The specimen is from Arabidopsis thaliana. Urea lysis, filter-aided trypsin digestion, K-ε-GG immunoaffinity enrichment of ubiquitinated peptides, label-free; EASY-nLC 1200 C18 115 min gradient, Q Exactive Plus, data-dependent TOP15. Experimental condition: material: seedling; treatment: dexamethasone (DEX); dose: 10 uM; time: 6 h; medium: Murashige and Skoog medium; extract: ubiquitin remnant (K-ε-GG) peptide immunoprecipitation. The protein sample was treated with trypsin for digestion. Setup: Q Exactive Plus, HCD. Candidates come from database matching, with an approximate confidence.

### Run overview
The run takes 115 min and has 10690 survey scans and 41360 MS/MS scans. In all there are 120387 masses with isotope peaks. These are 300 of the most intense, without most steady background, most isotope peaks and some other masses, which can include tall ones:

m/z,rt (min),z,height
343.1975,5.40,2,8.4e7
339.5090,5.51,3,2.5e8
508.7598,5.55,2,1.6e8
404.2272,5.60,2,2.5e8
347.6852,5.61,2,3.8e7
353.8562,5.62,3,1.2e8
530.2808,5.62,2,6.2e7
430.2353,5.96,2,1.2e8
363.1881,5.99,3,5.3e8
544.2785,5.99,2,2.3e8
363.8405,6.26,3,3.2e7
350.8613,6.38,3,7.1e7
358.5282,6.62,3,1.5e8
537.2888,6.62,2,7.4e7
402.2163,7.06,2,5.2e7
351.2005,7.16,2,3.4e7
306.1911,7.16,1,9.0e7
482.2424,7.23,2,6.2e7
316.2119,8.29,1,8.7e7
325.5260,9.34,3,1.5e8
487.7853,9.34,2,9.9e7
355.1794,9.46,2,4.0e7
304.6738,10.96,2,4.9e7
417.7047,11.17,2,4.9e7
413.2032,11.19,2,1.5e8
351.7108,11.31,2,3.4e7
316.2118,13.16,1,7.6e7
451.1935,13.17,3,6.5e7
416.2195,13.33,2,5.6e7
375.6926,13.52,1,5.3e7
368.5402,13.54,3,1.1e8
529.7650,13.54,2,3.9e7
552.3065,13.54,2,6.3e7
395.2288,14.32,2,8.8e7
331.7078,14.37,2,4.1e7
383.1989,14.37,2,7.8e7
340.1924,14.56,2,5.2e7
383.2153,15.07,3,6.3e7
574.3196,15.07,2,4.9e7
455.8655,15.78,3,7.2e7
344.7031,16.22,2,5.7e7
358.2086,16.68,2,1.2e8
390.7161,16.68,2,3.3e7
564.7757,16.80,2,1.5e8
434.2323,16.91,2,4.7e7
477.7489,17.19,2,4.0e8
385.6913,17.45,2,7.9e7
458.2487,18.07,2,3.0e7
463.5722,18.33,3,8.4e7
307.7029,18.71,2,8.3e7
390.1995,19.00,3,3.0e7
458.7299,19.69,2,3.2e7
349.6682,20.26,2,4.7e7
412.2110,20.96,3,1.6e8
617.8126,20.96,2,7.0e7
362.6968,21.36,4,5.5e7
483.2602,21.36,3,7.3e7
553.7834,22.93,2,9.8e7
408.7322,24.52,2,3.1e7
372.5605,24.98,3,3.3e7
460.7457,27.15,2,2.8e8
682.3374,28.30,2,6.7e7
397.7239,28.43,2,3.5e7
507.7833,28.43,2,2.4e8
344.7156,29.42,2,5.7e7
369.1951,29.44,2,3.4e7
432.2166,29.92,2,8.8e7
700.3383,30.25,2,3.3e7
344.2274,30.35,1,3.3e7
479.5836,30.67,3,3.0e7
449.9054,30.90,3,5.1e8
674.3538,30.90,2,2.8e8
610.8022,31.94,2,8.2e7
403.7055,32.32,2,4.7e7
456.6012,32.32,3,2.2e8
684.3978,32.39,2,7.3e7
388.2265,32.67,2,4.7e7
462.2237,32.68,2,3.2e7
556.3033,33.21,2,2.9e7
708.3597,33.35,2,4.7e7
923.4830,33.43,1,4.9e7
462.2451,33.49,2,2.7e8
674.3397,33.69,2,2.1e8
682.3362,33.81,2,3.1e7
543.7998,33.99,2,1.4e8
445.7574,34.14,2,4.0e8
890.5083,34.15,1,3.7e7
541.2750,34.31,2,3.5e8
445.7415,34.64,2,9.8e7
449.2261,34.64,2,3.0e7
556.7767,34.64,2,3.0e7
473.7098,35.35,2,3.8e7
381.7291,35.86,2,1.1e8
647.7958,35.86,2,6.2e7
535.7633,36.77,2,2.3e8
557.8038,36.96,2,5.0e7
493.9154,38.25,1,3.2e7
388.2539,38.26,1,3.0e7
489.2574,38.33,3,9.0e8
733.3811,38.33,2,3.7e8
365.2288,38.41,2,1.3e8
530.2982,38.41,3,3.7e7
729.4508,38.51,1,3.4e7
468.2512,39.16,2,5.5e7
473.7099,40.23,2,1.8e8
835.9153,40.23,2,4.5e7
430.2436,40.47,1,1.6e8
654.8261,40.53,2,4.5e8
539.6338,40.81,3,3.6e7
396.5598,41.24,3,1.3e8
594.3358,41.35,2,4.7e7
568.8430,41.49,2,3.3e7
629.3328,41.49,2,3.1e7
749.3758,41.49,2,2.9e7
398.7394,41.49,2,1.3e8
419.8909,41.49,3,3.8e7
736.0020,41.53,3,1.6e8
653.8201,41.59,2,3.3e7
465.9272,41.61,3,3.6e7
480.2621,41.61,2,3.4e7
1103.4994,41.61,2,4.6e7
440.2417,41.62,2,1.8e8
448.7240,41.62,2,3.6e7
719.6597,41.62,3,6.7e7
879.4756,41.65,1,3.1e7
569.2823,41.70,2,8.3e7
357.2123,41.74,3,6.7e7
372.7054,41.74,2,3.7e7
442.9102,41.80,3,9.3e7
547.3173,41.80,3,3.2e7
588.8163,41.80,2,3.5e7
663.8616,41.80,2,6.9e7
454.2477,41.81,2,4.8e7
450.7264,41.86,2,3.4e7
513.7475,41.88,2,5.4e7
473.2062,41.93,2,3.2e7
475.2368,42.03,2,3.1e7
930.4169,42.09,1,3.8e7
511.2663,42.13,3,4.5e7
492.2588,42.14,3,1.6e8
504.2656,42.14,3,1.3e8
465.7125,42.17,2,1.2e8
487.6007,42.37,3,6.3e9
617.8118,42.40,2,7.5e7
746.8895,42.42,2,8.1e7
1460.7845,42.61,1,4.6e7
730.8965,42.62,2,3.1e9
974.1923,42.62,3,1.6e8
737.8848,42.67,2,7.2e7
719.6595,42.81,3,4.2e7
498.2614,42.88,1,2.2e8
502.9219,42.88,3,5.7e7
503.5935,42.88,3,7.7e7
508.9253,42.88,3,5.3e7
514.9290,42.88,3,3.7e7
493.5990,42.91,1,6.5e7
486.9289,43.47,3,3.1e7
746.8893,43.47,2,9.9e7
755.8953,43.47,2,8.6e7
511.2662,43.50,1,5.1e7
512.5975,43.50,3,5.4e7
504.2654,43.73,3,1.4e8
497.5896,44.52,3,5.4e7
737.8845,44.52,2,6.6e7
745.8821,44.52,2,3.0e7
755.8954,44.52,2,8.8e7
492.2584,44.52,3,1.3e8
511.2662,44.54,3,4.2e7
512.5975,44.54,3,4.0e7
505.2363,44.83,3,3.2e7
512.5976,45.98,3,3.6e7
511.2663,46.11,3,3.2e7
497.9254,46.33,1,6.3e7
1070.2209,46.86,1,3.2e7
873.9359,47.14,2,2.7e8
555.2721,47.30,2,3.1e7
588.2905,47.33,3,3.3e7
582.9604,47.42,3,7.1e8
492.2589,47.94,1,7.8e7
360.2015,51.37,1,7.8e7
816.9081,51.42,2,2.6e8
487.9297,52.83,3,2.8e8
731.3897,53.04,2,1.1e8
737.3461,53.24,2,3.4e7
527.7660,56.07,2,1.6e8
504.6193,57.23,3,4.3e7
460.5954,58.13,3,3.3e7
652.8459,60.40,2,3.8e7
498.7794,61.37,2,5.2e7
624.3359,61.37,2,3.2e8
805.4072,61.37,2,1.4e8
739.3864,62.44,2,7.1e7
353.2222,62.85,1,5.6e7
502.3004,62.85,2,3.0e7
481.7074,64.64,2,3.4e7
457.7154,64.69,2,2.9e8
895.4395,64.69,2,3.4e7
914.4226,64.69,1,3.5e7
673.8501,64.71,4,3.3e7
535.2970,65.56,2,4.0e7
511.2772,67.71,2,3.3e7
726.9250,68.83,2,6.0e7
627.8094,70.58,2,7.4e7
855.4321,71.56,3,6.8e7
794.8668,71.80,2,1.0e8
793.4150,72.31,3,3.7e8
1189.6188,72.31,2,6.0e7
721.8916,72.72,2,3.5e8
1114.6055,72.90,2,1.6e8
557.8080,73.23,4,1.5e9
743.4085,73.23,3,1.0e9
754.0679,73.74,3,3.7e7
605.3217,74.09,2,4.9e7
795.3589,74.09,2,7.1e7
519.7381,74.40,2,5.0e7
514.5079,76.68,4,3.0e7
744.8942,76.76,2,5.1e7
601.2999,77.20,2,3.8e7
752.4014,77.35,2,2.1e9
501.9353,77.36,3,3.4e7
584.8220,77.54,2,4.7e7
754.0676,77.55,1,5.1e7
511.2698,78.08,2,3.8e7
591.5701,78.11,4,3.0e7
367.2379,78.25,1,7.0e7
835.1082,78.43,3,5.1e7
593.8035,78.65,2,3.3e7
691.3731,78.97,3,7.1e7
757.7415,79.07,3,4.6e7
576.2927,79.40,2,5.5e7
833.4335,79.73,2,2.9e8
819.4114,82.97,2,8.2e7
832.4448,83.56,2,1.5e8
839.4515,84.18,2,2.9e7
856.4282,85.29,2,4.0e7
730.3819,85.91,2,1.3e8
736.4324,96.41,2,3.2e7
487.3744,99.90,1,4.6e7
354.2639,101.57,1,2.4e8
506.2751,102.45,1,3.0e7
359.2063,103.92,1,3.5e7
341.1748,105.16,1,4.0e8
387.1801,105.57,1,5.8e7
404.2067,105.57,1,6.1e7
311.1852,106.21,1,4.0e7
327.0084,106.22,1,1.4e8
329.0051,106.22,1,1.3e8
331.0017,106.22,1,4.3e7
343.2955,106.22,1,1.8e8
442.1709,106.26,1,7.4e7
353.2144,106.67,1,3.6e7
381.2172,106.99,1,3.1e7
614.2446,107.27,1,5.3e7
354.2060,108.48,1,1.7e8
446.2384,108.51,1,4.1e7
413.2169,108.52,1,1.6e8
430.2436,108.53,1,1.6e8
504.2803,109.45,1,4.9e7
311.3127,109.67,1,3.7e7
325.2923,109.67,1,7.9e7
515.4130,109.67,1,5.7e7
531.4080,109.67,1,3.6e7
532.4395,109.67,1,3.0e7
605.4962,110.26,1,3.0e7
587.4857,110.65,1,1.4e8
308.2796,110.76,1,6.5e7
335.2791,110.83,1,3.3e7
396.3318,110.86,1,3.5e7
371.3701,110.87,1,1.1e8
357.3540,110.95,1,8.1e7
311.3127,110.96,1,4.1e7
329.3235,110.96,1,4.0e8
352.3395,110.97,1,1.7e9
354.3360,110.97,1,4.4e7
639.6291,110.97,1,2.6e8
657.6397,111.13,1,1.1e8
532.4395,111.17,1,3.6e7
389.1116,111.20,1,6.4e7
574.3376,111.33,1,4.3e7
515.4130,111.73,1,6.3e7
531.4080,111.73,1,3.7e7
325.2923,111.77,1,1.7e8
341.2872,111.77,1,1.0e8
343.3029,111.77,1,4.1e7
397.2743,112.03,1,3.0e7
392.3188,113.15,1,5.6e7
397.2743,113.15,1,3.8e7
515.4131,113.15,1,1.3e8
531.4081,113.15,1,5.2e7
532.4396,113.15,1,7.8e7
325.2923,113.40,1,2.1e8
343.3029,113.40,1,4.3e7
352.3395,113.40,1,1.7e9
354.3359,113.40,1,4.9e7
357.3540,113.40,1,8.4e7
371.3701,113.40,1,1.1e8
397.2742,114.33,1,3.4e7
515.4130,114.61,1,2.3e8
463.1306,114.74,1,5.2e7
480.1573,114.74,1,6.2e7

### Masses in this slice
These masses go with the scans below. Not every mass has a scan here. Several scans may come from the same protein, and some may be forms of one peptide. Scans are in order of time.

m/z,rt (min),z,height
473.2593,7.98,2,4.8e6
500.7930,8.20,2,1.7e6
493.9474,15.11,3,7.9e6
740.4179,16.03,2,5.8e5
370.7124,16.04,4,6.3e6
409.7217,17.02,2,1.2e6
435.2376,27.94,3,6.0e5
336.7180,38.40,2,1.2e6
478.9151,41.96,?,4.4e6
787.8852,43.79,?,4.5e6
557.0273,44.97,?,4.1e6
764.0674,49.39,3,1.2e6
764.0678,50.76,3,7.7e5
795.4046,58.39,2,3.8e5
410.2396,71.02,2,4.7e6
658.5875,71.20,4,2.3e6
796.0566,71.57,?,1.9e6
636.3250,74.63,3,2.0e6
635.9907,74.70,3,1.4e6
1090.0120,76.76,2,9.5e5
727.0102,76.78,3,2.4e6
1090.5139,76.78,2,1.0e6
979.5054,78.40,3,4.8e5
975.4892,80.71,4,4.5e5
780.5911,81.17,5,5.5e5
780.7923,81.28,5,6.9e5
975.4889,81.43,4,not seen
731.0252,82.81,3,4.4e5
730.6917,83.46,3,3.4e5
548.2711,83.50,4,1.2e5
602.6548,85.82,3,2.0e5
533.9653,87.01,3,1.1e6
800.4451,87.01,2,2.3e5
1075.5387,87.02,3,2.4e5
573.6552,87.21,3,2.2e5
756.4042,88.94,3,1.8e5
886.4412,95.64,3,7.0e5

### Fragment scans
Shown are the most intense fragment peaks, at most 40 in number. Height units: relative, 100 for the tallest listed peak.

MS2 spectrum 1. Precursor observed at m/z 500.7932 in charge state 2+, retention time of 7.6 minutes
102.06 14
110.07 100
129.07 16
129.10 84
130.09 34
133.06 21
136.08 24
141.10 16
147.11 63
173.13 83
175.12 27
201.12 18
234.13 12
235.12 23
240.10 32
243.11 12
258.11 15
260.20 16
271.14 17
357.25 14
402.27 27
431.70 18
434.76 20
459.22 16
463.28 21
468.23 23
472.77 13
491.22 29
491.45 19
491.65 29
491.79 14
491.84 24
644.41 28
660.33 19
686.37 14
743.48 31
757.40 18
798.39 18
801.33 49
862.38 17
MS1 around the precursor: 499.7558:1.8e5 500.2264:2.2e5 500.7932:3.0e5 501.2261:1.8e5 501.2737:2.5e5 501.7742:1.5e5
Top candidate: EQVK(gg)AAIK (confidence 0.99)
Source protein: OVARIAN TUMOR DOMAIN-containing deubiquitinating enzyme 6 (OTU6, Q9XIP2)
Ions assigned: 147.11 -> y1, 260.20 -> y2, 402.27 -> y4, 644.41 -> y5, 743.48 -> y6, 258.11 -> b2, 129.10 -> y1-H2O, 130.09 -> y1-NH3, 240.10 -> b2-H2O, 102.06 -> a1, 491.79 -> parent-H2O(2+)

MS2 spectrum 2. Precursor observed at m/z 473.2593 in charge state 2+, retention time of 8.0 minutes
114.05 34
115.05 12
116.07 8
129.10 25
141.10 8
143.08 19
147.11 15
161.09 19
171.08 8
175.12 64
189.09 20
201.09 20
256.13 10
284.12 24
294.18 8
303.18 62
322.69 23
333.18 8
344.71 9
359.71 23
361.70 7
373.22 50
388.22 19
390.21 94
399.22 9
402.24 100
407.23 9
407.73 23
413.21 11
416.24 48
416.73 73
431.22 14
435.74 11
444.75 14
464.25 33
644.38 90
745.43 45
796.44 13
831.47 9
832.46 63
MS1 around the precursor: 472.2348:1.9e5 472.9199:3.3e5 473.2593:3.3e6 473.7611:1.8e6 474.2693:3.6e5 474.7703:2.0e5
Top candidate: (ac)-ASTK(gg)VQR (confidence 0.99)
Source protein: Diacylglycerol kinase (AT9943_LOCUS17115, A0A7G2F795)
Ions assigned: 175.12 -> y1, 303.18 -> y2, 402.24 -> y3, 644.38 -> y4, 322.69 -> y4(2+), 745.43 -> y5, 373.22 -> y5(2+), 832.46 -> y6, 416.73 -> y6(2+), 114.05 -> b1, 201.09 -> b2, 407.73 -> y6-H2O(2+), 284.12 -> b3-H2O, 464.25 -> parent-H2O(2+), 161.09 -> internal ST-CO, 171.08 -> internal ST-H2O, 189.09 -> internal ST, 413.21 -> internal STK(gg)-H2O, 431.22 -> internal STK(gg)

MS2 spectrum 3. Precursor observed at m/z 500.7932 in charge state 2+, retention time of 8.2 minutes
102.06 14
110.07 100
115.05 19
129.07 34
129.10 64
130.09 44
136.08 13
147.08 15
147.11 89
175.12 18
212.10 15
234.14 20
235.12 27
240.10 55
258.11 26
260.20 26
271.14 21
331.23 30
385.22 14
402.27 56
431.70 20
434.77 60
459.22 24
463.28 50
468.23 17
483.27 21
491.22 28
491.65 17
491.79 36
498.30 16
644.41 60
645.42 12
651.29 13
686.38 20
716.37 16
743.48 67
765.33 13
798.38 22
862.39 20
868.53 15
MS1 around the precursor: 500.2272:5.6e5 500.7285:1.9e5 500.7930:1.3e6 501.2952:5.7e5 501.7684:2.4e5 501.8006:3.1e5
Same precursor as scan 1. Shared peaks include scan 1's b2, y1, y2, y4, y5 and y6.
Top candidate: EQVK(gg)AAIK (confidence 0.99)
Source protein: OVARIAN TUMOR DOMAIN-containing deubiquitinating enzyme 6 (OTU6, Q9XIP2)
Ions assigned: 147.11 -> y1, 260.20 -> y2, 331.23 -> y3, 402.27 -> y4, 644.41 -> y5, 743.48 -> y6, 258.11 -> b2, 129.10 -> y1-H2O, 130.09 -> y1-NH3, 240.10 -> b2-H2O, 102.06 -> a1, 491.79 -> parent-H2O(2+), 385.22 -> internal K(gg)AA, 498.30 -> internal K(gg)AAI

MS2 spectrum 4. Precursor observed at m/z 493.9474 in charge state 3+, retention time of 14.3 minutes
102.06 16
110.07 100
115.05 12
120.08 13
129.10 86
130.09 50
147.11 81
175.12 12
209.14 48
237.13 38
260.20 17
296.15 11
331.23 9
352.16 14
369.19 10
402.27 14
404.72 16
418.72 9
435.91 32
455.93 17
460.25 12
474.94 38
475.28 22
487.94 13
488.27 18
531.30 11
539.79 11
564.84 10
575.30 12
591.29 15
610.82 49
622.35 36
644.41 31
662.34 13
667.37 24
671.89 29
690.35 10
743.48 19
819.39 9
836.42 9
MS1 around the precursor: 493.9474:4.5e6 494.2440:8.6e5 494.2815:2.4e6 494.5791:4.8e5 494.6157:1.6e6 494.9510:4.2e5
Relative to scan 1, the neutral mass is about 479.25 Da heavier. Recurring here: that scan's y1, y2, y4, y5 and y6.
Top candidate: HVDKEQVK(gg)AAIK (confidence 0.99)
Source protein: OVARIAN TUMOR DOMAIN-containing deubiquitinating enzyme 6 (OTU6, Q9XIP2)
Ions assigned: 147.11 -> y1, 260.20 -> y2, 331.23 -> y3, 402.27 -> y4, 644.41 -> y5, 743.48 -> y6, 564.84 -> y9(2+), 622.35 -> y10(2+), 671.89 -> y11(2+), 237.13 -> b2, 352.16 -> b3, 836.42 -> b7, 418.72 -> b7(2+), 539.79 -> b8(2+), 575.30 -> b9(2+), 610.82 -> b10(2+), 667.37 -> b11(2+), 129.10 -> y1-H2O, 130.09 -> y1-NH3, 591.29 -> b5-H2O, 296.15 -> b5-H2O(2+), 819.39 -> b7-NH3, 209.14 -> a2, 487.94 -> parent-H2O(3+), 488.27 -> parent-NH3(3+), 102.06 -> imm(E), 110.07 -> imm(H)

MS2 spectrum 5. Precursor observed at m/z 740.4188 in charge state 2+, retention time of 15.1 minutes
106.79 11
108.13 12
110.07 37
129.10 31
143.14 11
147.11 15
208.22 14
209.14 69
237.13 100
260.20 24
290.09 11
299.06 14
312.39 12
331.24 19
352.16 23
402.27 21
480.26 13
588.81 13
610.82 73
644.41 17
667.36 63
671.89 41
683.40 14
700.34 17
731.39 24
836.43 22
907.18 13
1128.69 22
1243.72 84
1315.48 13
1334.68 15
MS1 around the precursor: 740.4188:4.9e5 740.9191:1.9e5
Same neutral mass as scan 4, in a different charge state. Recurring here: scan 4's b10(2+), b11(2+), y1, y2, y3, y4, y5 and y11(2+).
Top candidate: HVDKEQVK(gg)AAIK (confidence 0.99)
Source protein: OVARIAN TUMOR DOMAIN-containing deubiquitinating enzyme 6 (OTU6, Q9XIP2)
Ions assigned: 147.11 -> y1, 260.20 -> y2, 331.24 -> y3, 402.27 -> y4, 644.41 -> y5, 1128.69 -> y9, 1243.72 -> y10, 671.89 -> y11(2+), 237.13 -> b2, 352.16 -> b3, 480.26 -> b4, 836.43 -> b7, 610.82 -> b10(2+), 667.36 -> b11(2+), 129.10 -> y1-H2O, 209.14 -> a2, 110.07 -> imm(H)

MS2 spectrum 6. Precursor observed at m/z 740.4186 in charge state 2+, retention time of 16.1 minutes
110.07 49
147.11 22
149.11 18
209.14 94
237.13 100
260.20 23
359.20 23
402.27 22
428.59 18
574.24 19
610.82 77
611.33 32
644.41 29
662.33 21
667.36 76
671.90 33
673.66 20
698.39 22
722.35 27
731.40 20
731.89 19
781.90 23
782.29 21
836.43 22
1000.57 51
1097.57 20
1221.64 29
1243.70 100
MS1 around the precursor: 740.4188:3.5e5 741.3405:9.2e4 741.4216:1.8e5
Same precursor as scan 5. The peaks in common include scan 5's b10(2+), b11(2+), y1, y2, y4, y5, y10 and y11(2+).
Top candidate: HVDKEQVK(gg)AAIK (confidence 0.99)
Source protein: OVARIAN TUMOR DOMAIN-containing deubiquitinating enzyme 6 (OTU6, Q9XIP2)
Ions assigned: 147.11 -> y1, 260.20 -> y2, 402.27 -> y4, 644.41 -> y5, 1000.57 -> y8, 1243.70 -> y10, 671.90 -> y11(2+), 237.13 -> b2, 836.43 -> b7, 610.82 -> b10(2+), 667.36 -> b11(2+), 209.14 -> a2, 110.07 -> imm(H)

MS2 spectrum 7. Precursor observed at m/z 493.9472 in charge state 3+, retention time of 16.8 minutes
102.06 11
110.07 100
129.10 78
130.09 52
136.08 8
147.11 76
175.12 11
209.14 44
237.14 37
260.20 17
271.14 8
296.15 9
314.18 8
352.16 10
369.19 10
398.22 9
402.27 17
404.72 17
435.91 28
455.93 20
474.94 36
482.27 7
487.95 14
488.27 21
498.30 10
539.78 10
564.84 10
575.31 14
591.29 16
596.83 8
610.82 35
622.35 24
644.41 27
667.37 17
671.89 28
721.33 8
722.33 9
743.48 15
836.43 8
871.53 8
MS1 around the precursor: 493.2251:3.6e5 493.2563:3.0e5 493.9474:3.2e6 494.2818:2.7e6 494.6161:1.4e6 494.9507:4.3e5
Same precursor as scan 4, but 3 min later. Shared peaks include that scan's y1, y2, y4, y5, y6, y9(2+), y10(2+) and y11(2+).
Top candidate: HVDKEQVK(gg)AAIK (confidence 0.99)
Source protein: OVARIAN TUMOR DOMAIN-containing deubiquitinating enzyme 6 (OTU6, Q9XIP2)
Ions assigned: 147.11 -> y1, 260.20 -> y2, 402.27 -> y4, 644.41 -> y5, 743.48 -> y6, 871.53 -> y7, 564.84 -> y9(2+), 622.35 -> y10(2+), 671.89 -> y11(2+), 237.14 -> b2, 352.16 -> b3, 369.19 -> b6(2+), 836.43 -> b7, 539.78 -> b8(2+), 575.31 -> b9(2+), 610.82 -> b10(2+), 667.37 -> b11(2+), 129.10 -> y1-H2O, 130.09 -> y1-NH3, 591.29 -> b5-H2O, 296.15 -> b5-H2O(2+), 209.14 -> a2, 487.95 -> parent-H2O(3+), 488.27 -> parent-NH3(3+), 314.18 -> internal K(gg)A, 498.30 -> internal K(gg)AAI, 102.06 -> imm(E), 110.07 -> imm(H)

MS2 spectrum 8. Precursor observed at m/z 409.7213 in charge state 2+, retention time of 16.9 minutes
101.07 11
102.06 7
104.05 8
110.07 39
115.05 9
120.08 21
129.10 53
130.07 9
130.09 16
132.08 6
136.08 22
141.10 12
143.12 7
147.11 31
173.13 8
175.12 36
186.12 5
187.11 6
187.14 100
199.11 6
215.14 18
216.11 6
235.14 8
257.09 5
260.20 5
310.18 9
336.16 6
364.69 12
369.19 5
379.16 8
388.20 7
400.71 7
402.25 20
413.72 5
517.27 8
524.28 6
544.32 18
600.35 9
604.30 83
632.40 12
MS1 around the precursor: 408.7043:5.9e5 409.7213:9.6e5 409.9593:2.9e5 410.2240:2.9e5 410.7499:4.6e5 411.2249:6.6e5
Top candidate: TLSDLNR (confidence 0.95)
Source protein: Plant UBX domain-containing protein 3 (PUX3, Q9SUG6) (or a close relative)
Ions assigned: 175.12 -> y1, 402.25 -> y3, 517.27 -> y4, 604.30 -> y5, 215.14 -> b2, 187.14 -> a2, 400.71 -> parent-H2O(2+)

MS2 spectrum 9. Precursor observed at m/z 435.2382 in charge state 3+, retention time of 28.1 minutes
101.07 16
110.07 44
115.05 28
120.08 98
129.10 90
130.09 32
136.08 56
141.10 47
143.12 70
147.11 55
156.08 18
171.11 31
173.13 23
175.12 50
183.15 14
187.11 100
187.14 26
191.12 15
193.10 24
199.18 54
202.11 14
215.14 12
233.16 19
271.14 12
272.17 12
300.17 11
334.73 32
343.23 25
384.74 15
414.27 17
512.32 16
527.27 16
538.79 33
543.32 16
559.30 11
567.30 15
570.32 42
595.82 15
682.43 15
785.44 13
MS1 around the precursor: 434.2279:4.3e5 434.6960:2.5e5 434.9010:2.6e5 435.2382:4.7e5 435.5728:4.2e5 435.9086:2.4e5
Top candidate: IGGGSFK(gg)EAPVK (confidence 0.99)
Source protein: Uncharacterized protein (At1g77885, A0A178WIL8)
Ions assigned: 147.11 -> y1, 343.23 -> y3, 414.27 -> y4, 543.32 -> y5, 785.44 -> y6, 538.79 -> y9(2+), 567.30 -> y10(2+), 595.82 -> y11(2+), 171.11 -> b2, 129.10 -> y1-H2O, 130.09 -> y1-NH3, 143.12 -> a2, 120.08 -> imm(F)

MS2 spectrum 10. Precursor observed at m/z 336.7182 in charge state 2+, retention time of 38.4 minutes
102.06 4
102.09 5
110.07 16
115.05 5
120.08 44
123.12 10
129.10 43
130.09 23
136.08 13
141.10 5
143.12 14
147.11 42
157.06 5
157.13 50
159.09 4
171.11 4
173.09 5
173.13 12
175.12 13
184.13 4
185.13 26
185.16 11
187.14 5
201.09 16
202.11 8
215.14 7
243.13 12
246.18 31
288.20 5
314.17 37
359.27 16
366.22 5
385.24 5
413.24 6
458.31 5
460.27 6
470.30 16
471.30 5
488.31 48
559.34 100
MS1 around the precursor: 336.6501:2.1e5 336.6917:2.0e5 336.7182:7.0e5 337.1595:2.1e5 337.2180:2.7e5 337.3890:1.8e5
Top candidate: ITIGVGL (confidence 0.20); alternatively LTLGVGL (confidence 0.20); alternatively something unlisted (confidence 0.60)
The I/L forms fit the peaks equally well.
Source protein: Defensin-like protein 222 (At5g50423, Q2V300), if the peptide is right
Ions assigned (top candidate): 559.34 -> y6, 215.14 -> b2, 385.24 -> b4, 171.11 -> y2-H2O, 187.14 -> a2

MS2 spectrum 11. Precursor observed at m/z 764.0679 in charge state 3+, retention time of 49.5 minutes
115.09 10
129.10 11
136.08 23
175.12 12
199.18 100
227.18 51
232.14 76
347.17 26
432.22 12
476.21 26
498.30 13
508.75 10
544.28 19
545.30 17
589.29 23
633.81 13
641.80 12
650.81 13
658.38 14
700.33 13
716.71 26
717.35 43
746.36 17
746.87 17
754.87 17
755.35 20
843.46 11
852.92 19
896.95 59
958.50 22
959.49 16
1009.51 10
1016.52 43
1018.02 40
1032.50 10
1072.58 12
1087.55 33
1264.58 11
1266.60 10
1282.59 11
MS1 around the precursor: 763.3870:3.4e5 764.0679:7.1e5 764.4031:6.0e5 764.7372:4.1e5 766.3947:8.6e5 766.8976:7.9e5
Top candidate: AAIK(gg)AQQEHQIDNALLAEGR (confidence 0.90)
Source protein: OVARIAN TUMOR DOMAIN-containing deubiquitinating enzyme 6 (OTU6, Q9XIP2)
Ions assigned: 175.12 -> y1, 232.14 -> y2, 432.22 -> y4, 545.30 -> y5, 658.38 -> y6, 843.46 -> y8, 958.50 -> y9, 896.95 -> y16(2+), 1018.02 -> y17(2+), 716.71 -> y18(3+), 498.30 -> b4, 852.92 -> y15-NH3(2+), 1009.51 -> y17-NH3(2+), 115.09 -> a2

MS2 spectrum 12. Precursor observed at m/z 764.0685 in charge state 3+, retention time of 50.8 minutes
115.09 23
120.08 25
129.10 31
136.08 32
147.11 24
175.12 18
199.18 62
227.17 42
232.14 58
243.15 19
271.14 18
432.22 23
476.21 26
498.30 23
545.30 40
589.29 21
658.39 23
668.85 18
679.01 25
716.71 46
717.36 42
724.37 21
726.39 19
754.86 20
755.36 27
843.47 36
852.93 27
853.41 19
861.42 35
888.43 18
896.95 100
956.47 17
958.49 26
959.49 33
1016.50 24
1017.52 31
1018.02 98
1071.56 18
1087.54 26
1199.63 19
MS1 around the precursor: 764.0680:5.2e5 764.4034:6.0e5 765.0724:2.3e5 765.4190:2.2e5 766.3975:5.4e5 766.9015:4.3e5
The same precursor as scan 11. Shared peaks include that scan's y4, y5, y6, y8, y9, y16(2+), y17(2+) and y18(3+).
Top candidate: AAIK(gg)AQQEHQIDNALLAEGR (confidence 0.99)
Source protein: OVARIAN TUMOR DOMAIN-containing deubiquitinating enzyme 6 (OTU6, Q9XIP2)
Ions assigned: 175.12 -> y1, 232.14 -> y2, 432.22 -> y4, 545.30 -> y5, 658.39 -> y6, 843.47 -> y8, 958.49 -> y9, 1199.63 -> y11, 668.85 -> y12(2+), 861.42 -> y15(2+), 896.95 -> y16(2+), 1018.02 -> y17(2+), 679.01 -> y17(3+), 716.71 -> y18(3+), 498.30 -> b4, 724.37 -> b12(2+), 852.93 -> y15-NH3(2+), 888.43 -> y16-NH3(2+), 115.09 -> a2, 199.18 -> internal LL-CO, 227.17 -> internal LL

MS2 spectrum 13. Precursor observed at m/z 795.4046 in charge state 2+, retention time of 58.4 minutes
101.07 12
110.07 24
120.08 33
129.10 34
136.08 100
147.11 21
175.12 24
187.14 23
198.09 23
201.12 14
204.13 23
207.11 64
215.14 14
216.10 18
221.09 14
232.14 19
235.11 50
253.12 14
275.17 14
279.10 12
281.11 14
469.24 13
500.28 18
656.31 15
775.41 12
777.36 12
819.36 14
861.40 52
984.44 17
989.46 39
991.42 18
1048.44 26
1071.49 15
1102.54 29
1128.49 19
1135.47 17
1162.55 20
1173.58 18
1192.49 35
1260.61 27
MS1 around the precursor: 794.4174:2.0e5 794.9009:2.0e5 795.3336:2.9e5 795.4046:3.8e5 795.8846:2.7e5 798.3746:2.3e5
Top candidate: unidentified

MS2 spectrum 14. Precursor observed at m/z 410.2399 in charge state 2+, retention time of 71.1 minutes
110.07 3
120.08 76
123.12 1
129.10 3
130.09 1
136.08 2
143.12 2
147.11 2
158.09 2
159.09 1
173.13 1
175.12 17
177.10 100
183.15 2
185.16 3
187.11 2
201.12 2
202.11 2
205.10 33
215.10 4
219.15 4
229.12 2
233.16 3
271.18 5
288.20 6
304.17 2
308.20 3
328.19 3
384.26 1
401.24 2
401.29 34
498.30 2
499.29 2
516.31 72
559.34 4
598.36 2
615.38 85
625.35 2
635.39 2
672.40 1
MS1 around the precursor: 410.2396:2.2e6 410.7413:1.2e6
Top candidate: unassigned

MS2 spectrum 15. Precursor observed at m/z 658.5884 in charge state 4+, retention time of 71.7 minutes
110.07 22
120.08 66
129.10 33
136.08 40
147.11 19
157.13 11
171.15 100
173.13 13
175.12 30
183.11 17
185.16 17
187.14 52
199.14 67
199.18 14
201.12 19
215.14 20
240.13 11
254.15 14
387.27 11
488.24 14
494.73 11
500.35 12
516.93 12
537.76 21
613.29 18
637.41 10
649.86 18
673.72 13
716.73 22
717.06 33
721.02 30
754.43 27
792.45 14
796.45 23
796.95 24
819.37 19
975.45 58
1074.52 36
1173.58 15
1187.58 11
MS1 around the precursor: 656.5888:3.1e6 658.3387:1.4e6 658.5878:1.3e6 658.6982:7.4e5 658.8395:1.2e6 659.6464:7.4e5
Top candidate: none found

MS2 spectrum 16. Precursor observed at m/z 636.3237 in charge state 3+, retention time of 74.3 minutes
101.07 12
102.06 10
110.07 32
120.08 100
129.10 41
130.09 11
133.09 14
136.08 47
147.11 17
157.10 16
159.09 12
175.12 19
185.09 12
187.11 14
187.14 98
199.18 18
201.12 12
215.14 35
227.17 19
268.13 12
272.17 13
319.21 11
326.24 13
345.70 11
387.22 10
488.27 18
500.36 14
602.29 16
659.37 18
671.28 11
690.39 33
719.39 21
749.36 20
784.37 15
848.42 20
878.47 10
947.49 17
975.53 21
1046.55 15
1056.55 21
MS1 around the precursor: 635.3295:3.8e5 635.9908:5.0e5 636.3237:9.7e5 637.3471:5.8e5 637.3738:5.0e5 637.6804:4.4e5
Top candidate: PSIEDELFPSTPGK(gg)FK isolated at M+1 (confidence 0.90)
Source protein: UDP-glucuronate 4-epimerase 1 (GAE1, Q9M0B6)
Ions assigned: 147.11 -> y1, 690.39 -> y5, 345.70 -> y5(2+), 878.47 -> y7, 975.53 -> y8, 488.27 -> y8(2+), 185.09 -> b2, 671.28 -> b6, 784.37 -> b7, 129.10 -> y1-H2O, 130.09 -> y1-NH3, 387.22 -> y6-H2O(2+), 157.10 -> a2, 102.06 -> imm(E), 120.08 -> imm(F)

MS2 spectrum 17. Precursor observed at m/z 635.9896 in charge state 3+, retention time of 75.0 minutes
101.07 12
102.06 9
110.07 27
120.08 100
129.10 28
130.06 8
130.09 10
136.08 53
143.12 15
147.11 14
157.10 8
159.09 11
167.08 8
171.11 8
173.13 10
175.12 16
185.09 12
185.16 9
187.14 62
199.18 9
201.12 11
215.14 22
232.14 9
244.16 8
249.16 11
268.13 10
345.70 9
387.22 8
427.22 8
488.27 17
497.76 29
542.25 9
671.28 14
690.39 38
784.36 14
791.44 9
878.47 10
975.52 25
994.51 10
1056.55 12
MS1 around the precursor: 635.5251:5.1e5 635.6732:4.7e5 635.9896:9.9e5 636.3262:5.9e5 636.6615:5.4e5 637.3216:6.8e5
Top candidate: PSIEDELFPSTPGK(gg)FK (confidence 0.99)
Source protein: UDP-glucuronate 4-epimerase 1 (GAE1, Q9M0B6)
Ions assigned: 147.11 -> y1, 690.39 -> y5, 345.70 -> y5(2+), 791.44 -> y6, 878.47 -> y7, 975.52 -> y8, 488.27 -> y8(2+), 185.09 -> b2, 427.22 -> b4, 542.25 -> b5, 671.28 -> b6, 784.36 -> b7, 129.10 -> y1-H2O, 130.09 -> y1-NH3, 387.22 -> y6-H2O(2+), 167.08 -> b2-H2O, 157.10 -> a2, 173.13 -> internal SI-CO, 201.12 -> internal SI, 102.06 -> imm(E), 120.08 -> imm(F)

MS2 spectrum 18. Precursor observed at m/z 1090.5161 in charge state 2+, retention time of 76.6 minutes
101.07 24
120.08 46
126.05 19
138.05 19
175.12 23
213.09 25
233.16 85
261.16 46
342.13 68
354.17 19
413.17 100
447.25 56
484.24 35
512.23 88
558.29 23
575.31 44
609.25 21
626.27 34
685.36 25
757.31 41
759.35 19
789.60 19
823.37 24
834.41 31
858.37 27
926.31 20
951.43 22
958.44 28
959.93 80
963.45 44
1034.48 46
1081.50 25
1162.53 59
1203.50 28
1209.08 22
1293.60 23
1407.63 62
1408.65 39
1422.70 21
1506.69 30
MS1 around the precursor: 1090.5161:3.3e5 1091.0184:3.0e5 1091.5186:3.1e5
Top candidate: FIPDEAVNMGAAEMQQK(gg)SV isolated at M+1 (confidence 0.99)
Source protein: Sugar transport protein 4 (STP4, Q39228)
Ions assigned: 447.25 -> y3, 575.31 -> y4, 834.41 -> y6, 963.45 -> y7, 1034.48 -> y8, 1162.53 -> y10, 1293.60 -> y11, 1407.63 -> y12, 1506.69 -> y13, 959.93 -> y17(2+), 261.16 -> b2, 558.29 -> y4-NH3, 685.36 -> y5-H2O, 951.43 -> y17-NH3(2+), 233.16 -> a2, 1081.50 -> parent-NH3(2+), 213.09 -> internal PD, 342.13 -> internal PDE, 413.17 -> internal PDEA, 512.23 -> internal PDEAV, 626.27 -> internal PDEAVN, 101.07 -> imm(Q), 120.08 -> imm(F)

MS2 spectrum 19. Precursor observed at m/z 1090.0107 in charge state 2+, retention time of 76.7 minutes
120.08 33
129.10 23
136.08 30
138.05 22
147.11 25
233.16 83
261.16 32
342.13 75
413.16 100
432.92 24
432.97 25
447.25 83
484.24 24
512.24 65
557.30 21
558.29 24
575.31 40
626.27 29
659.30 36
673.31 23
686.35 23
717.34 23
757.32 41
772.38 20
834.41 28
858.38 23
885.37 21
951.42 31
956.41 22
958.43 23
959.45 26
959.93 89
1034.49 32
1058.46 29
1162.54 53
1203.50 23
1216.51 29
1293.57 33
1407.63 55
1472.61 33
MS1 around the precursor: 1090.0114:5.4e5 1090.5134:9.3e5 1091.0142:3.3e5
Top candidate: FIPDEAVNMGAAEMQQK(gg)SV (confidence 0.99)
Source protein: Sugar transport protein 4 (STP4, Q39228)
Ions assigned: 447.25 -> y3, 575.31 -> y4, 834.41 -> y6, 1034.49 -> y8, 1162.54 -> y10, 1293.57 -> y11, 1407.63 -> y12, 959.93 -> y17(2+), 261.16 -> b2, 673.31 -> b6, 772.38 -> b7, 557.30 -> y4-H2O, 558.29 -> y4-NH3, 686.35 -> y5-NH3, 951.42 -> y17-NH3(2+), 233.16 -> a2, 342.13 -> internal PDE, 413.16 -> internal PDEA, 626.27 -> internal PDEAVN, 120.08 -> imm(F)

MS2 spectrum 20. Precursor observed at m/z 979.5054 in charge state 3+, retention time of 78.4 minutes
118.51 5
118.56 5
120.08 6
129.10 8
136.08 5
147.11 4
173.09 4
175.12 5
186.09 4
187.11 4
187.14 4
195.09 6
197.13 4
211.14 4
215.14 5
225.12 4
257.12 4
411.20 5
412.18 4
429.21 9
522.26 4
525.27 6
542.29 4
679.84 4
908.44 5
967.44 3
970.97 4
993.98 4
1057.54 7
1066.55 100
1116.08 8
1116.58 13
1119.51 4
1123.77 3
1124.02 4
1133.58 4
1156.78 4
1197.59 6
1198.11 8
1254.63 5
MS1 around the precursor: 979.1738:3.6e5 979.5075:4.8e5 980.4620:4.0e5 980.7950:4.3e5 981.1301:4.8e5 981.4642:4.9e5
Top candidate: no confident match

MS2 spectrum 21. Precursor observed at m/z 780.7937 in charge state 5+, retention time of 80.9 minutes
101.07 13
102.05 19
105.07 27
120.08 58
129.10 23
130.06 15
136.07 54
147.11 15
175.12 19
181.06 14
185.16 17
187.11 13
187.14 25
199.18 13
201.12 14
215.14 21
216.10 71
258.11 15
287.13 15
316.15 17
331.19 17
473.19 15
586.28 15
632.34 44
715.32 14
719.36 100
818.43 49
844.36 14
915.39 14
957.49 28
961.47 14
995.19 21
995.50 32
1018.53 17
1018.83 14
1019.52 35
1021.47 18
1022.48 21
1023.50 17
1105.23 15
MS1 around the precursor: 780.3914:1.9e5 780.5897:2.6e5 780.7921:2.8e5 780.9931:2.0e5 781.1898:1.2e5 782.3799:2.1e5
Top candidate: SQADALEEALDVDDLEADRKPEDLQLSIVSGEK(gg)GK isolated at M+2 (confidence 0.90)
Source protein: Eukaryotic translation initiation factor 3 subunit A (TIF3A1, Q9LD55)
Ions assigned: 147.11 -> y1, 632.34 -> y5, 719.36 -> y6, 818.43 -> y7, 1018.53 -> y9, 957.49 -> y25(3+), 995.19 -> y26(3+), 216.10 -> b2, 287.13 -> b3, 473.19 -> b5, 586.28 -> b6, 715.32 -> b7, 844.36 -> b8, 915.39 -> b9, 129.10 -> y1-H2O, 187.11 -> y2-NH3, 201.12 -> internal LS, 258.11 -> internal ADA, 101.07 -> imm(Q), 102.05 -> imm(E)

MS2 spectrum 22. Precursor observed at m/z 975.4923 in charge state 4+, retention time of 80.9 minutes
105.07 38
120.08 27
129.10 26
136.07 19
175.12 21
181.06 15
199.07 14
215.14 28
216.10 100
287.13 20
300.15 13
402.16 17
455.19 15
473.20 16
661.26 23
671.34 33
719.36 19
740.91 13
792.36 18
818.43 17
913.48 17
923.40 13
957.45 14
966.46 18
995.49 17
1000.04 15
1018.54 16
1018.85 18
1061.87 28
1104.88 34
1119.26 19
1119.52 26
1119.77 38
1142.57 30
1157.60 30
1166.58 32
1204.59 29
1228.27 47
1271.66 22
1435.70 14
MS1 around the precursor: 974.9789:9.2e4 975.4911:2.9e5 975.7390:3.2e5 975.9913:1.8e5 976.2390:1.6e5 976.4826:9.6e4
Top candidate: SQADALEEALDVDDLEADRKPEDLQLSIVSGEK(gg)GK isolated at M+1 (confidence 0.80); alternatively SQADALEEALDVDDLEADRKPEDLQ(deam)LSIVSGEK(gg)GK (confidence 0.05); alternatively something unlisted (confidence 0.15)
A deamidated peptide is hard to tell from a heavier isotope of the unmodified one.
Source protein: Eukaryotic translation initiation factor 3 subunit A (TIF3A1, Q9LD55)
Ions assigned (top candidate): 719.36 -> y6, 818.43 -> y7, 1018.54 -> y9, 1435.70 -> y25(2+), 1018.85 -> y27(3+), 1061.87 -> y28(3+), 1104.88 -> y29(3+), 1142.57 -> y30(3+), 1204.59 -> y32(3+), 1228.27 -> y33(3+), 216.10 -> b2, 287.13 -> b3, 402.16 -> b4, 473.20 -> b5, 129.10 -> y1-H2O, 199.07 -> b2-NH3, 455.19 -> b5-H2O, 300.15 -> internal DAL

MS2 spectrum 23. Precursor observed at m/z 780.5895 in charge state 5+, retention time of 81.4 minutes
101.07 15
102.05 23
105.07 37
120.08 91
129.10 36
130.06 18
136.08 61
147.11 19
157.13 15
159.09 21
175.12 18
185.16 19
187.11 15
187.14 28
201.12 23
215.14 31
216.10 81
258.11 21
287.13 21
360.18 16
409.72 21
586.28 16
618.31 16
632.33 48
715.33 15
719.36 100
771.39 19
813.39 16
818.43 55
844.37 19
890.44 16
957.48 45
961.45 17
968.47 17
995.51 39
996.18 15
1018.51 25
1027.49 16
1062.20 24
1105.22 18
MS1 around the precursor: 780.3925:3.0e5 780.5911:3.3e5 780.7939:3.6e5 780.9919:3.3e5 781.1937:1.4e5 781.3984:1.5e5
Top candidate: SQADALEEALDVDDLEADRKPEDLQLSIVSGEK(gg)GK isolated at M+1 (confidence 0.85); alternatively something unlisted (confidence 0.15)
Source protein: Eukaryotic translation initiation factor 3 subunit A (TIF3A1, Q9LD55)
Ions assigned: 147.11 -> y1, 632.33 -> y5, 719.36 -> y6, 360.18 -> y6(2+), 818.43 -> y7, 409.72 -> y7(2+), 957.48 -> y25(3+), 216.10 -> b2, 287.13 -> b3, 586.28 -> b6, 715.33 -> b7, 1027.49 -> b28(3+), 129.10 -> y1-H2O, 187.11 -> y2-NH3, 201.12 -> internal LS, 258.11 -> internal ADA, 101.07 -> imm(Q), 102.05 -> imm(E)

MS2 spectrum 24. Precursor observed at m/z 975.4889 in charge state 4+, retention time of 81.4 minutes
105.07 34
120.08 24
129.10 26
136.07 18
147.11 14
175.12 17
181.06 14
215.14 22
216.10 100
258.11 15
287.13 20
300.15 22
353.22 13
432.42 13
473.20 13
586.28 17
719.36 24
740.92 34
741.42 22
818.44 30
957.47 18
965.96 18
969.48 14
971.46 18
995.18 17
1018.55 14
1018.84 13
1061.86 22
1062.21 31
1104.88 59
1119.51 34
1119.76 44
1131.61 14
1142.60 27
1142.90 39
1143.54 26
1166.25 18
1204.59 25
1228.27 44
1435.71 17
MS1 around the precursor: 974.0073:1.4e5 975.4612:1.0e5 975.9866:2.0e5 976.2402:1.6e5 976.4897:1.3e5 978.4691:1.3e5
Top candidate: SQADALEEALDVDDLEADRKPEDLQLSIVSGEK(gg)GK isolated at M+1 (confidence 0.90)
Source protein: Eukaryotic translation initiation factor 3 subunit A (TIF3A1, Q9LD55)
Ions assigned: 147.11 -> y1, 719.36 -> y6, 818.44 -> y7, 1018.55 -> y9, 1131.61 -> y10, 1435.71 -> y25(2+), 957.47 -> y25(3+), 995.18 -> y26(3+), 1018.84 -> y27(3+), 1061.86 -> y28(3+), 1104.88 -> y29(3+), 1166.25 -> y31(3+), 1204.59 -> y32(3+), 1228.27 -> y33(3+), 216.10 -> b2, 287.13 -> b3, 473.20 -> b5, 586.28 -> b6, 129.10 -> y1-H2O, 258.11 -> internal ADA, 300.15 -> internal DAL

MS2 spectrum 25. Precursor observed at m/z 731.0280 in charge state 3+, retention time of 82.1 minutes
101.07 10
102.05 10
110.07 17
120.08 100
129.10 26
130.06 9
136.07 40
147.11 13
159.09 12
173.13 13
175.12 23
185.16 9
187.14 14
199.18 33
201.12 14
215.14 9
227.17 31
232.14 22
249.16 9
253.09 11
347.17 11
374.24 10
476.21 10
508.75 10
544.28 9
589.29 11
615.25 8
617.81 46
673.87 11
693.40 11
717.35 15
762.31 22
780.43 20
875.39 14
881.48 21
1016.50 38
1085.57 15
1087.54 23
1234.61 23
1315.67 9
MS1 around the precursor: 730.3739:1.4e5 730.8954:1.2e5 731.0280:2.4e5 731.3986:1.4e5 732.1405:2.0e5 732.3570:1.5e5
Top candidate: DHFSQFITEGFTSYLK(gg)R isolated at M+1 (confidence 0.99)
Source protein: OVARIAN TUMOR DOMAIN-containing deubiquitinating enzyme 6 (OTU6, Q9XIP2)
Ions assigned: 175.12 -> y1, 693.40 -> y4, 780.43 -> y5, 881.48 -> y6, 1085.57 -> y8, 1315.67 -> y10, 253.09 -> b2, 615.25 -> b5, 762.31 -> b6, 875.39 -> b7, 187.14 -> internal IT-CO, 215.14 -> internal IT, 101.07 -> imm(Q), 102.05 -> imm(E), 110.07 -> imm(H), 120.08 -> imm(F), 136.07 -> imm(Y)

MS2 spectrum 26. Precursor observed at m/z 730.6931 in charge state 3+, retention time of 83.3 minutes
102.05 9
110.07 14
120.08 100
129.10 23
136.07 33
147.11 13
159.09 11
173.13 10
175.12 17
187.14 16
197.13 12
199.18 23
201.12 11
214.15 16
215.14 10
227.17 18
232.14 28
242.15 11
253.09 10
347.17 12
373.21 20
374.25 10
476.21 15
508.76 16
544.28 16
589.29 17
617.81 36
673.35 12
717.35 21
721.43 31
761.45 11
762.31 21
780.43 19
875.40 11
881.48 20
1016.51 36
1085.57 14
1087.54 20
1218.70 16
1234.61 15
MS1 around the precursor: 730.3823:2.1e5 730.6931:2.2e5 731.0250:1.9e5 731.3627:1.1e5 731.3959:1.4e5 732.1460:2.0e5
Top candidate: DHFSQFITEGFTSYLK(gg)R (confidence 0.90)
Source protein: OVARIAN TUMOR DOMAIN-containing deubiquitinating enzyme 6 (OTU6, Q9XIP2)
Ions assigned: 175.12 -> y1, 780.43 -> y5, 881.48 -> y6, 1085.57 -> y8, 253.09 -> b2, 762.31 -> b6, 875.40 -> b7, 102.05 -> imm(E), 110.07 -> imm(H), 120.08 -> imm(F), 136.07 -> imm(Y)

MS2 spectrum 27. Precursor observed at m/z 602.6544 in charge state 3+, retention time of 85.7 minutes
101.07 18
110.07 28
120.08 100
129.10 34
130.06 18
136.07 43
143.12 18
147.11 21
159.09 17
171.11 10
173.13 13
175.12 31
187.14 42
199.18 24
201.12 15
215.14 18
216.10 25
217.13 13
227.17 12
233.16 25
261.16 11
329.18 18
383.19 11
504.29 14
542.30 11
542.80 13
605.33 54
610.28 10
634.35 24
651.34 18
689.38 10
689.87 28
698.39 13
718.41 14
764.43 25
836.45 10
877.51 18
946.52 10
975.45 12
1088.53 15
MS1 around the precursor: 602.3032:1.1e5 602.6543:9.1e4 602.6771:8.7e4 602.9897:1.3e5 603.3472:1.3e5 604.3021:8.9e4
Top candidate: (pyro)-QDALQALHDLITSK(gg)R (confidence 0.99)
Source protein: Eukaryotic translation initiation factor 3 subunit A (TIF3A1, Q9LD55)
Ions assigned: 175.12 -> y1, 504.29 -> y3, 605.33 -> y4, 718.41 -> y5, 946.52 -> y7, 542.30 -> y8(2+), 634.35 -> y10(2+), 698.39 -> y11(2+), 610.28 -> b6, 975.45 -> b9, 1088.53 -> b10, 689.38 -> y11-H2O(2+), 689.87 -> y11-NH3(2+), 101.07 -> imm(Q), 110.07 -> imm(H), 542.80 -> y8(2+) 13C

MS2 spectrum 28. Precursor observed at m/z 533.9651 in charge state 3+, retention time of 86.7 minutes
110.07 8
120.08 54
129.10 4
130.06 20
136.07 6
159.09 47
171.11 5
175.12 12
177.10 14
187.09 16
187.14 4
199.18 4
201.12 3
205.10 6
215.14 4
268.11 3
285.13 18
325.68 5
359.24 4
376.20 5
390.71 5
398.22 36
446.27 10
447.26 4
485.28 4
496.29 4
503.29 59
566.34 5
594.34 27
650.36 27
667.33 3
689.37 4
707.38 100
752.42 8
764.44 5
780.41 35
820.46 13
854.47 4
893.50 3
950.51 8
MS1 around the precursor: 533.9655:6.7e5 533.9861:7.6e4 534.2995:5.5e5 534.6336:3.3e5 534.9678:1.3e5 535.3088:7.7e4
Top candidate: FHLPVWLGFGSAIR (confidence 0.99)
Source protein: Phosphoenolpyruvate carboxylase 1 (PPC1, Q9MAH0)
Ions assigned: 175.12 -> y1, 359.24 -> y3, 446.27 -> y4, 503.29 -> y5, 650.36 -> y6, 325.68 -> y6(2+), 707.38 -> y7, 820.46 -> y8, 285.13 -> b2, 398.22 -> b3, 594.34 -> b5, 780.41 -> b6, 390.71 -> b6(2+), 893.50 -> b7, 950.51 -> b8, 485.28 -> y5-H2O, 689.37 -> y7-H2O, 566.34 -> a5, 752.42 -> a6, 171.11 -> internal LG, 177.10 -> internal GF-CO, 205.10 -> internal GF, 496.29 -> internal LPVW, 110.07 -> imm(H), 120.08 -> imm(F), 159.09 -> imm(W)

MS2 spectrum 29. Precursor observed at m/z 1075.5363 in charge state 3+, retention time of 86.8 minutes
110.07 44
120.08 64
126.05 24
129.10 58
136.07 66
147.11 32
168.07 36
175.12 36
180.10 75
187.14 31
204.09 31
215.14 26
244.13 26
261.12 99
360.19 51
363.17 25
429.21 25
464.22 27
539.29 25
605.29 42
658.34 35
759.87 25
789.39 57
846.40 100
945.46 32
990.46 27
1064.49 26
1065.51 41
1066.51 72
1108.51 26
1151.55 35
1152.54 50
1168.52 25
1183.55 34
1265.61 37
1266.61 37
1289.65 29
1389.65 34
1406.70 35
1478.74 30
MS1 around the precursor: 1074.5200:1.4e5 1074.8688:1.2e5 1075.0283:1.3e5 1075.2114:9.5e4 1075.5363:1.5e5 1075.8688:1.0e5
Top candidate: IM(ox)VSQADDVAGIISSK(gg)AGLQYVGPDLDAMK isolated at M+2 (confidence 0.55); alternatively IM(ox)VSQ(deam)ADDVAGIISSK(gg)AGLQYVGPDLDAMK isolated at M+1 (confidence 0.30); alternatively something unlisted (confidence 0.15)
A deamidated peptide is hard to tell from a heavier isotope of the unmodified one.
Source protein: 26S proteasome non-ATPase regulatory subunit 11 homolog (RPN6, Q9LP45)
Ions assigned (top candidate): 147.11 -> y1, 464.22 -> y4, 789.39 -> y7, 846.40 -> y8, 945.46 -> y9, 1108.51 -> y10, 1406.70 -> y13, 261.12 -> b2, 360.19 -> b3, 129.10 -> y1-H2O, 1389.65 -> y13-NH3, 429.21 -> b4-H2O, 136.07 -> imm(Y)

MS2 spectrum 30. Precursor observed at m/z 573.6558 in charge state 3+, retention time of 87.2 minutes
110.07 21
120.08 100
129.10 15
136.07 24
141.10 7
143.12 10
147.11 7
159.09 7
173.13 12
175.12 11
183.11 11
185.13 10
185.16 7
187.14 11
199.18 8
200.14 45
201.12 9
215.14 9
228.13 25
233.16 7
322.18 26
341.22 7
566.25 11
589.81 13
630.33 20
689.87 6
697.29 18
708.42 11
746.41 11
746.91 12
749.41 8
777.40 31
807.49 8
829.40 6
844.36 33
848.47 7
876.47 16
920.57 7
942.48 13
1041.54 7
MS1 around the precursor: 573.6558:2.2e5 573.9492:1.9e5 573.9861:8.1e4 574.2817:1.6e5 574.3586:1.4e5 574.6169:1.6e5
Top candidate: NILSLHVLVDYFGTK (confidence 0.99)
Source protein: Fasciclin-like arabinogalactan protein 2 (FLA2, Q9SU13)
Ions assigned: 147.11 -> y1, 829.40 -> y7, 942.48 -> y8, 1041.54 -> y9, 589.81 -> y10(2+), 689.87 -> y12(2+), 746.41 -> y13(2+), 228.13 -> b2, 341.22 -> b3, 129.10 -> y1-H2O, 200.14 -> a2, 173.13 -> internal LS-CO, 183.11 -> internal LS-H2O, 201.12 -> internal LS, 110.07 -> imm(H), 120.08 -> imm(F), 136.07 -> imm(Y), 746.91 -> y13(2+) 13C

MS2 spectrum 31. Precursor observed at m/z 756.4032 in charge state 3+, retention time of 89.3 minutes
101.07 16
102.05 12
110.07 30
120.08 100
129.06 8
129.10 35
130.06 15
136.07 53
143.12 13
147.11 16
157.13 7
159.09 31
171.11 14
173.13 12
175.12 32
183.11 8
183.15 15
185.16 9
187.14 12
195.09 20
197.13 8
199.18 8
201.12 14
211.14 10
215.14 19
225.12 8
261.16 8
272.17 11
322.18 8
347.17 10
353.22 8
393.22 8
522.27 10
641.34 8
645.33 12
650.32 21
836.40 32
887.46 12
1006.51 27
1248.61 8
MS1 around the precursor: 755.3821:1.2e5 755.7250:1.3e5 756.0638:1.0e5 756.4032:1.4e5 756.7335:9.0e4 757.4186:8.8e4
Top candidate: FDQLK(gg)VATELGLWQEAFR isolated at M+2 (confidence 0.90)
Source protein: Eukaryotic translation initiation factor 3 subunit A (TIF3A1, Q9LD55)
Ions assigned: 175.12 -> y1, 322.18 -> y2, 393.22 -> y3, 522.27 -> y4, 650.32 -> y5, 836.40 -> y6, 1006.51 -> y8, 1248.61 -> y10, 101.07 -> imm(Q), 102.05 -> imm(E), 120.08 -> imm(F), 159.09 -> imm(W)

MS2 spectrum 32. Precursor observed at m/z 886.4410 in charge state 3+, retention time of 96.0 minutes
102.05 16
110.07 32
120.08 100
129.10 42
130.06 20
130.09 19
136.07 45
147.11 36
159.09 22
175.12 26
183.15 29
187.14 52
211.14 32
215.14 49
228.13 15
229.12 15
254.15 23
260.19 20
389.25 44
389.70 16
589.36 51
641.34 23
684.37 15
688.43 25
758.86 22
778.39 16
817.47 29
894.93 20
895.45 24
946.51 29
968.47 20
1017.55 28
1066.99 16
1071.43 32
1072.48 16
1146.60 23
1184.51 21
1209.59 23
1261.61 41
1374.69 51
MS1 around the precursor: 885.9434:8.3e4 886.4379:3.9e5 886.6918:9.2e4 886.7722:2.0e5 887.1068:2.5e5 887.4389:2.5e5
Top candidate: ITGFDEYMNLVLDEAEEVSIK(gg)K (confidence 0.99)
Source protein: Diacylglycerol kinase (AT9943_LOCUS17115, A0A7G2F795)
Ions assigned: 147.11 -> y1, 389.25 -> y2, 589.36 -> y4, 688.43 -> y5, 817.47 -> y6, 946.51 -> y7, 1017.55 -> y8, 1146.60 -> y9, 1261.61 -> y10, 1374.69 -> y11, 215.14 -> b2, 1071.43 -> b9, 1184.51 -> b10, 129.10 -> y1-H2O, 130.09 -> y1-NH3, 254.15 -> b3-H2O, 187.14 -> a2, 228.13 -> internal NL, 229.12 -> internal LD, 102.05 -> imm(E), 120.08 -> imm(F), 136.07 -> imm(Y)

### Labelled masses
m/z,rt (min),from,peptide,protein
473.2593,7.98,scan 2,(ac)-ASTK(gg)VQR,Diacylglycerol kinase (A0A7G2F795)
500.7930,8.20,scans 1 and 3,EQVK(gg)AAIK,OTU6
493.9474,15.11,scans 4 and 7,HVDKEQVK(gg)AAIK,OTU6
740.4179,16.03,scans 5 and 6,HVDKEQVK(gg)AAIK,OTU6
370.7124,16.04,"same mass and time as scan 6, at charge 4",HVDKEQVK(gg)AAIK,OTU6
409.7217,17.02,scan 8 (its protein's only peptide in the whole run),TLSDLNR,PUX3 (or a close relative) (rests on one peptide)
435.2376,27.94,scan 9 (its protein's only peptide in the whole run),IGGGSFK(gg)EAPVK,Uncharacterized protein (A0A178WIL8) (rests on one peptide)
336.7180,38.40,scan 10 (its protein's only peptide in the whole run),ITIGVGL (only a guess),"At5g50423, if the peptide is right (rests on one peptide)"
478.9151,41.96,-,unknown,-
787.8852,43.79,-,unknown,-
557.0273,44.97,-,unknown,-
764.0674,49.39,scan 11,AAIK(gg)AQQEHQIDNALLAEGR,OTU6
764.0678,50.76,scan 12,AAIK(gg)AQQEHQIDNALLAEGR,OTU6
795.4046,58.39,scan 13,unknown,-
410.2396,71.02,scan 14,unknown,-
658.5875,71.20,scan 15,unknown,-
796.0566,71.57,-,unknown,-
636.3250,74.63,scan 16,PSIEDELFPSTPGK(gg)FK isolated at M+1,GAE1
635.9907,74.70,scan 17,PSIEDELFPSTPGK(gg)FK,GAE1
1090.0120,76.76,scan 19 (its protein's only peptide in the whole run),FIPDEAVNMGAAEMQQK(gg)SV,STP4 (rests on one peptide)
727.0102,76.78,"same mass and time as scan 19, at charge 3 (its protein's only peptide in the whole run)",FIPDEAVNMGAAEMQQK(gg)SV,STP4 (rests on one peptide)
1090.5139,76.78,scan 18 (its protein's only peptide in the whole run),FIPDEAVNMGAAEMQQK(gg)SV isolated at M+1,STP4 (rests on one peptide)
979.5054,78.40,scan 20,unknown,-
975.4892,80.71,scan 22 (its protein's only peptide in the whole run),SQADALEEALDVDDLEADRKPEDLQLSIVSGEK(gg)GK isolated at M+1 (uncertain),TIF3A1 (rests on one peptide)
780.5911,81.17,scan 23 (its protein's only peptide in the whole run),SQADALEEALDVDDLEADRKPEDLQLSIVSGEK(gg)GK isolated at M+1,TIF3A1 (rests on one peptide)
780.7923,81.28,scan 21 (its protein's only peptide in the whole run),SQADALEEALDVDDLEADRKPEDLQLSIVSGEK(gg)GK isolated at M+2,TIF3A1 (rests on one peptide)
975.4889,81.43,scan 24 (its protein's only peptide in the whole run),SQADALEEALDVDDLEADRKPEDLQLSIVSGEK(gg)GK isolated at M+1,TIF3A1 (rests on one peptide)
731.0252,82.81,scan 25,DHFSQFITEGFTSYLK(gg)R isolated at M+1,OTU6
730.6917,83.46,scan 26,DHFSQFITEGFTSYLK(gg)R,OTU6
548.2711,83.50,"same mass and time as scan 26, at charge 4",DHFSQFITEGFTSYLK(gg)R,OTU6
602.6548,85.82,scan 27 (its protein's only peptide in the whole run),(pyro)-QDALQALHDLITSK(gg)R,TIF3A1 (rests on one peptide)
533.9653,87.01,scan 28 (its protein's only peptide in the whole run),FHLPVWLGFGSAIR,PPC1 (rests on one peptide)
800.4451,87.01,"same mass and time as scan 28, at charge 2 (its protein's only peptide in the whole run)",FHLPVWLGFGSAIR,PPC1 (rests on one peptide)
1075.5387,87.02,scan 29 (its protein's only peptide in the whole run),IM(ox)VSQADDVAGIISSK(gg)AGLQYVGPDLDAMK isolated at M+2 (uncertain),RPN6 (rests on one peptide)
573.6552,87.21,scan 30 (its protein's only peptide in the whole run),NILSLHVLVDYFGTK,FLA2 (rests on one peptide)
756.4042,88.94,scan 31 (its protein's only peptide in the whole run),FDQLK(gg)VATELGLWQEAFR isolated at M+2,TIF3A1 (rests on one peptide)
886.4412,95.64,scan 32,ITGFDEYMNLVLDEAEEVSIK(gg)K,Diacylglycerol kinase (A0A7G2F795)

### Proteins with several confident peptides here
- Scans 1, 3, 4, 5, 6, 7, 11, 12, 25 and 26: 4 peptides of OVARIAN TUMOR DOMAIN-containing deubiquitinating enzyme 6 (OTU6, Q9XIP2). These scans cover residues 259-275 and 357-384 of its 505 residues.
- Scans 2 and 32: 2 peptides of Diacylglycerol kinase (AT9943_LOCUS17115, A0A7G2F795). These scans cover residues 471-477 and 512-533 of its 557 residues.
- Scans 21, 22, 23, 24, 27 and 31: 3 peptides of Eukaryotic translation initiation factor 3 subunit A (TIF3A1, Q9LD55). These scans cover residues 24-38, 105-139 and 235-252 of its 987 residues.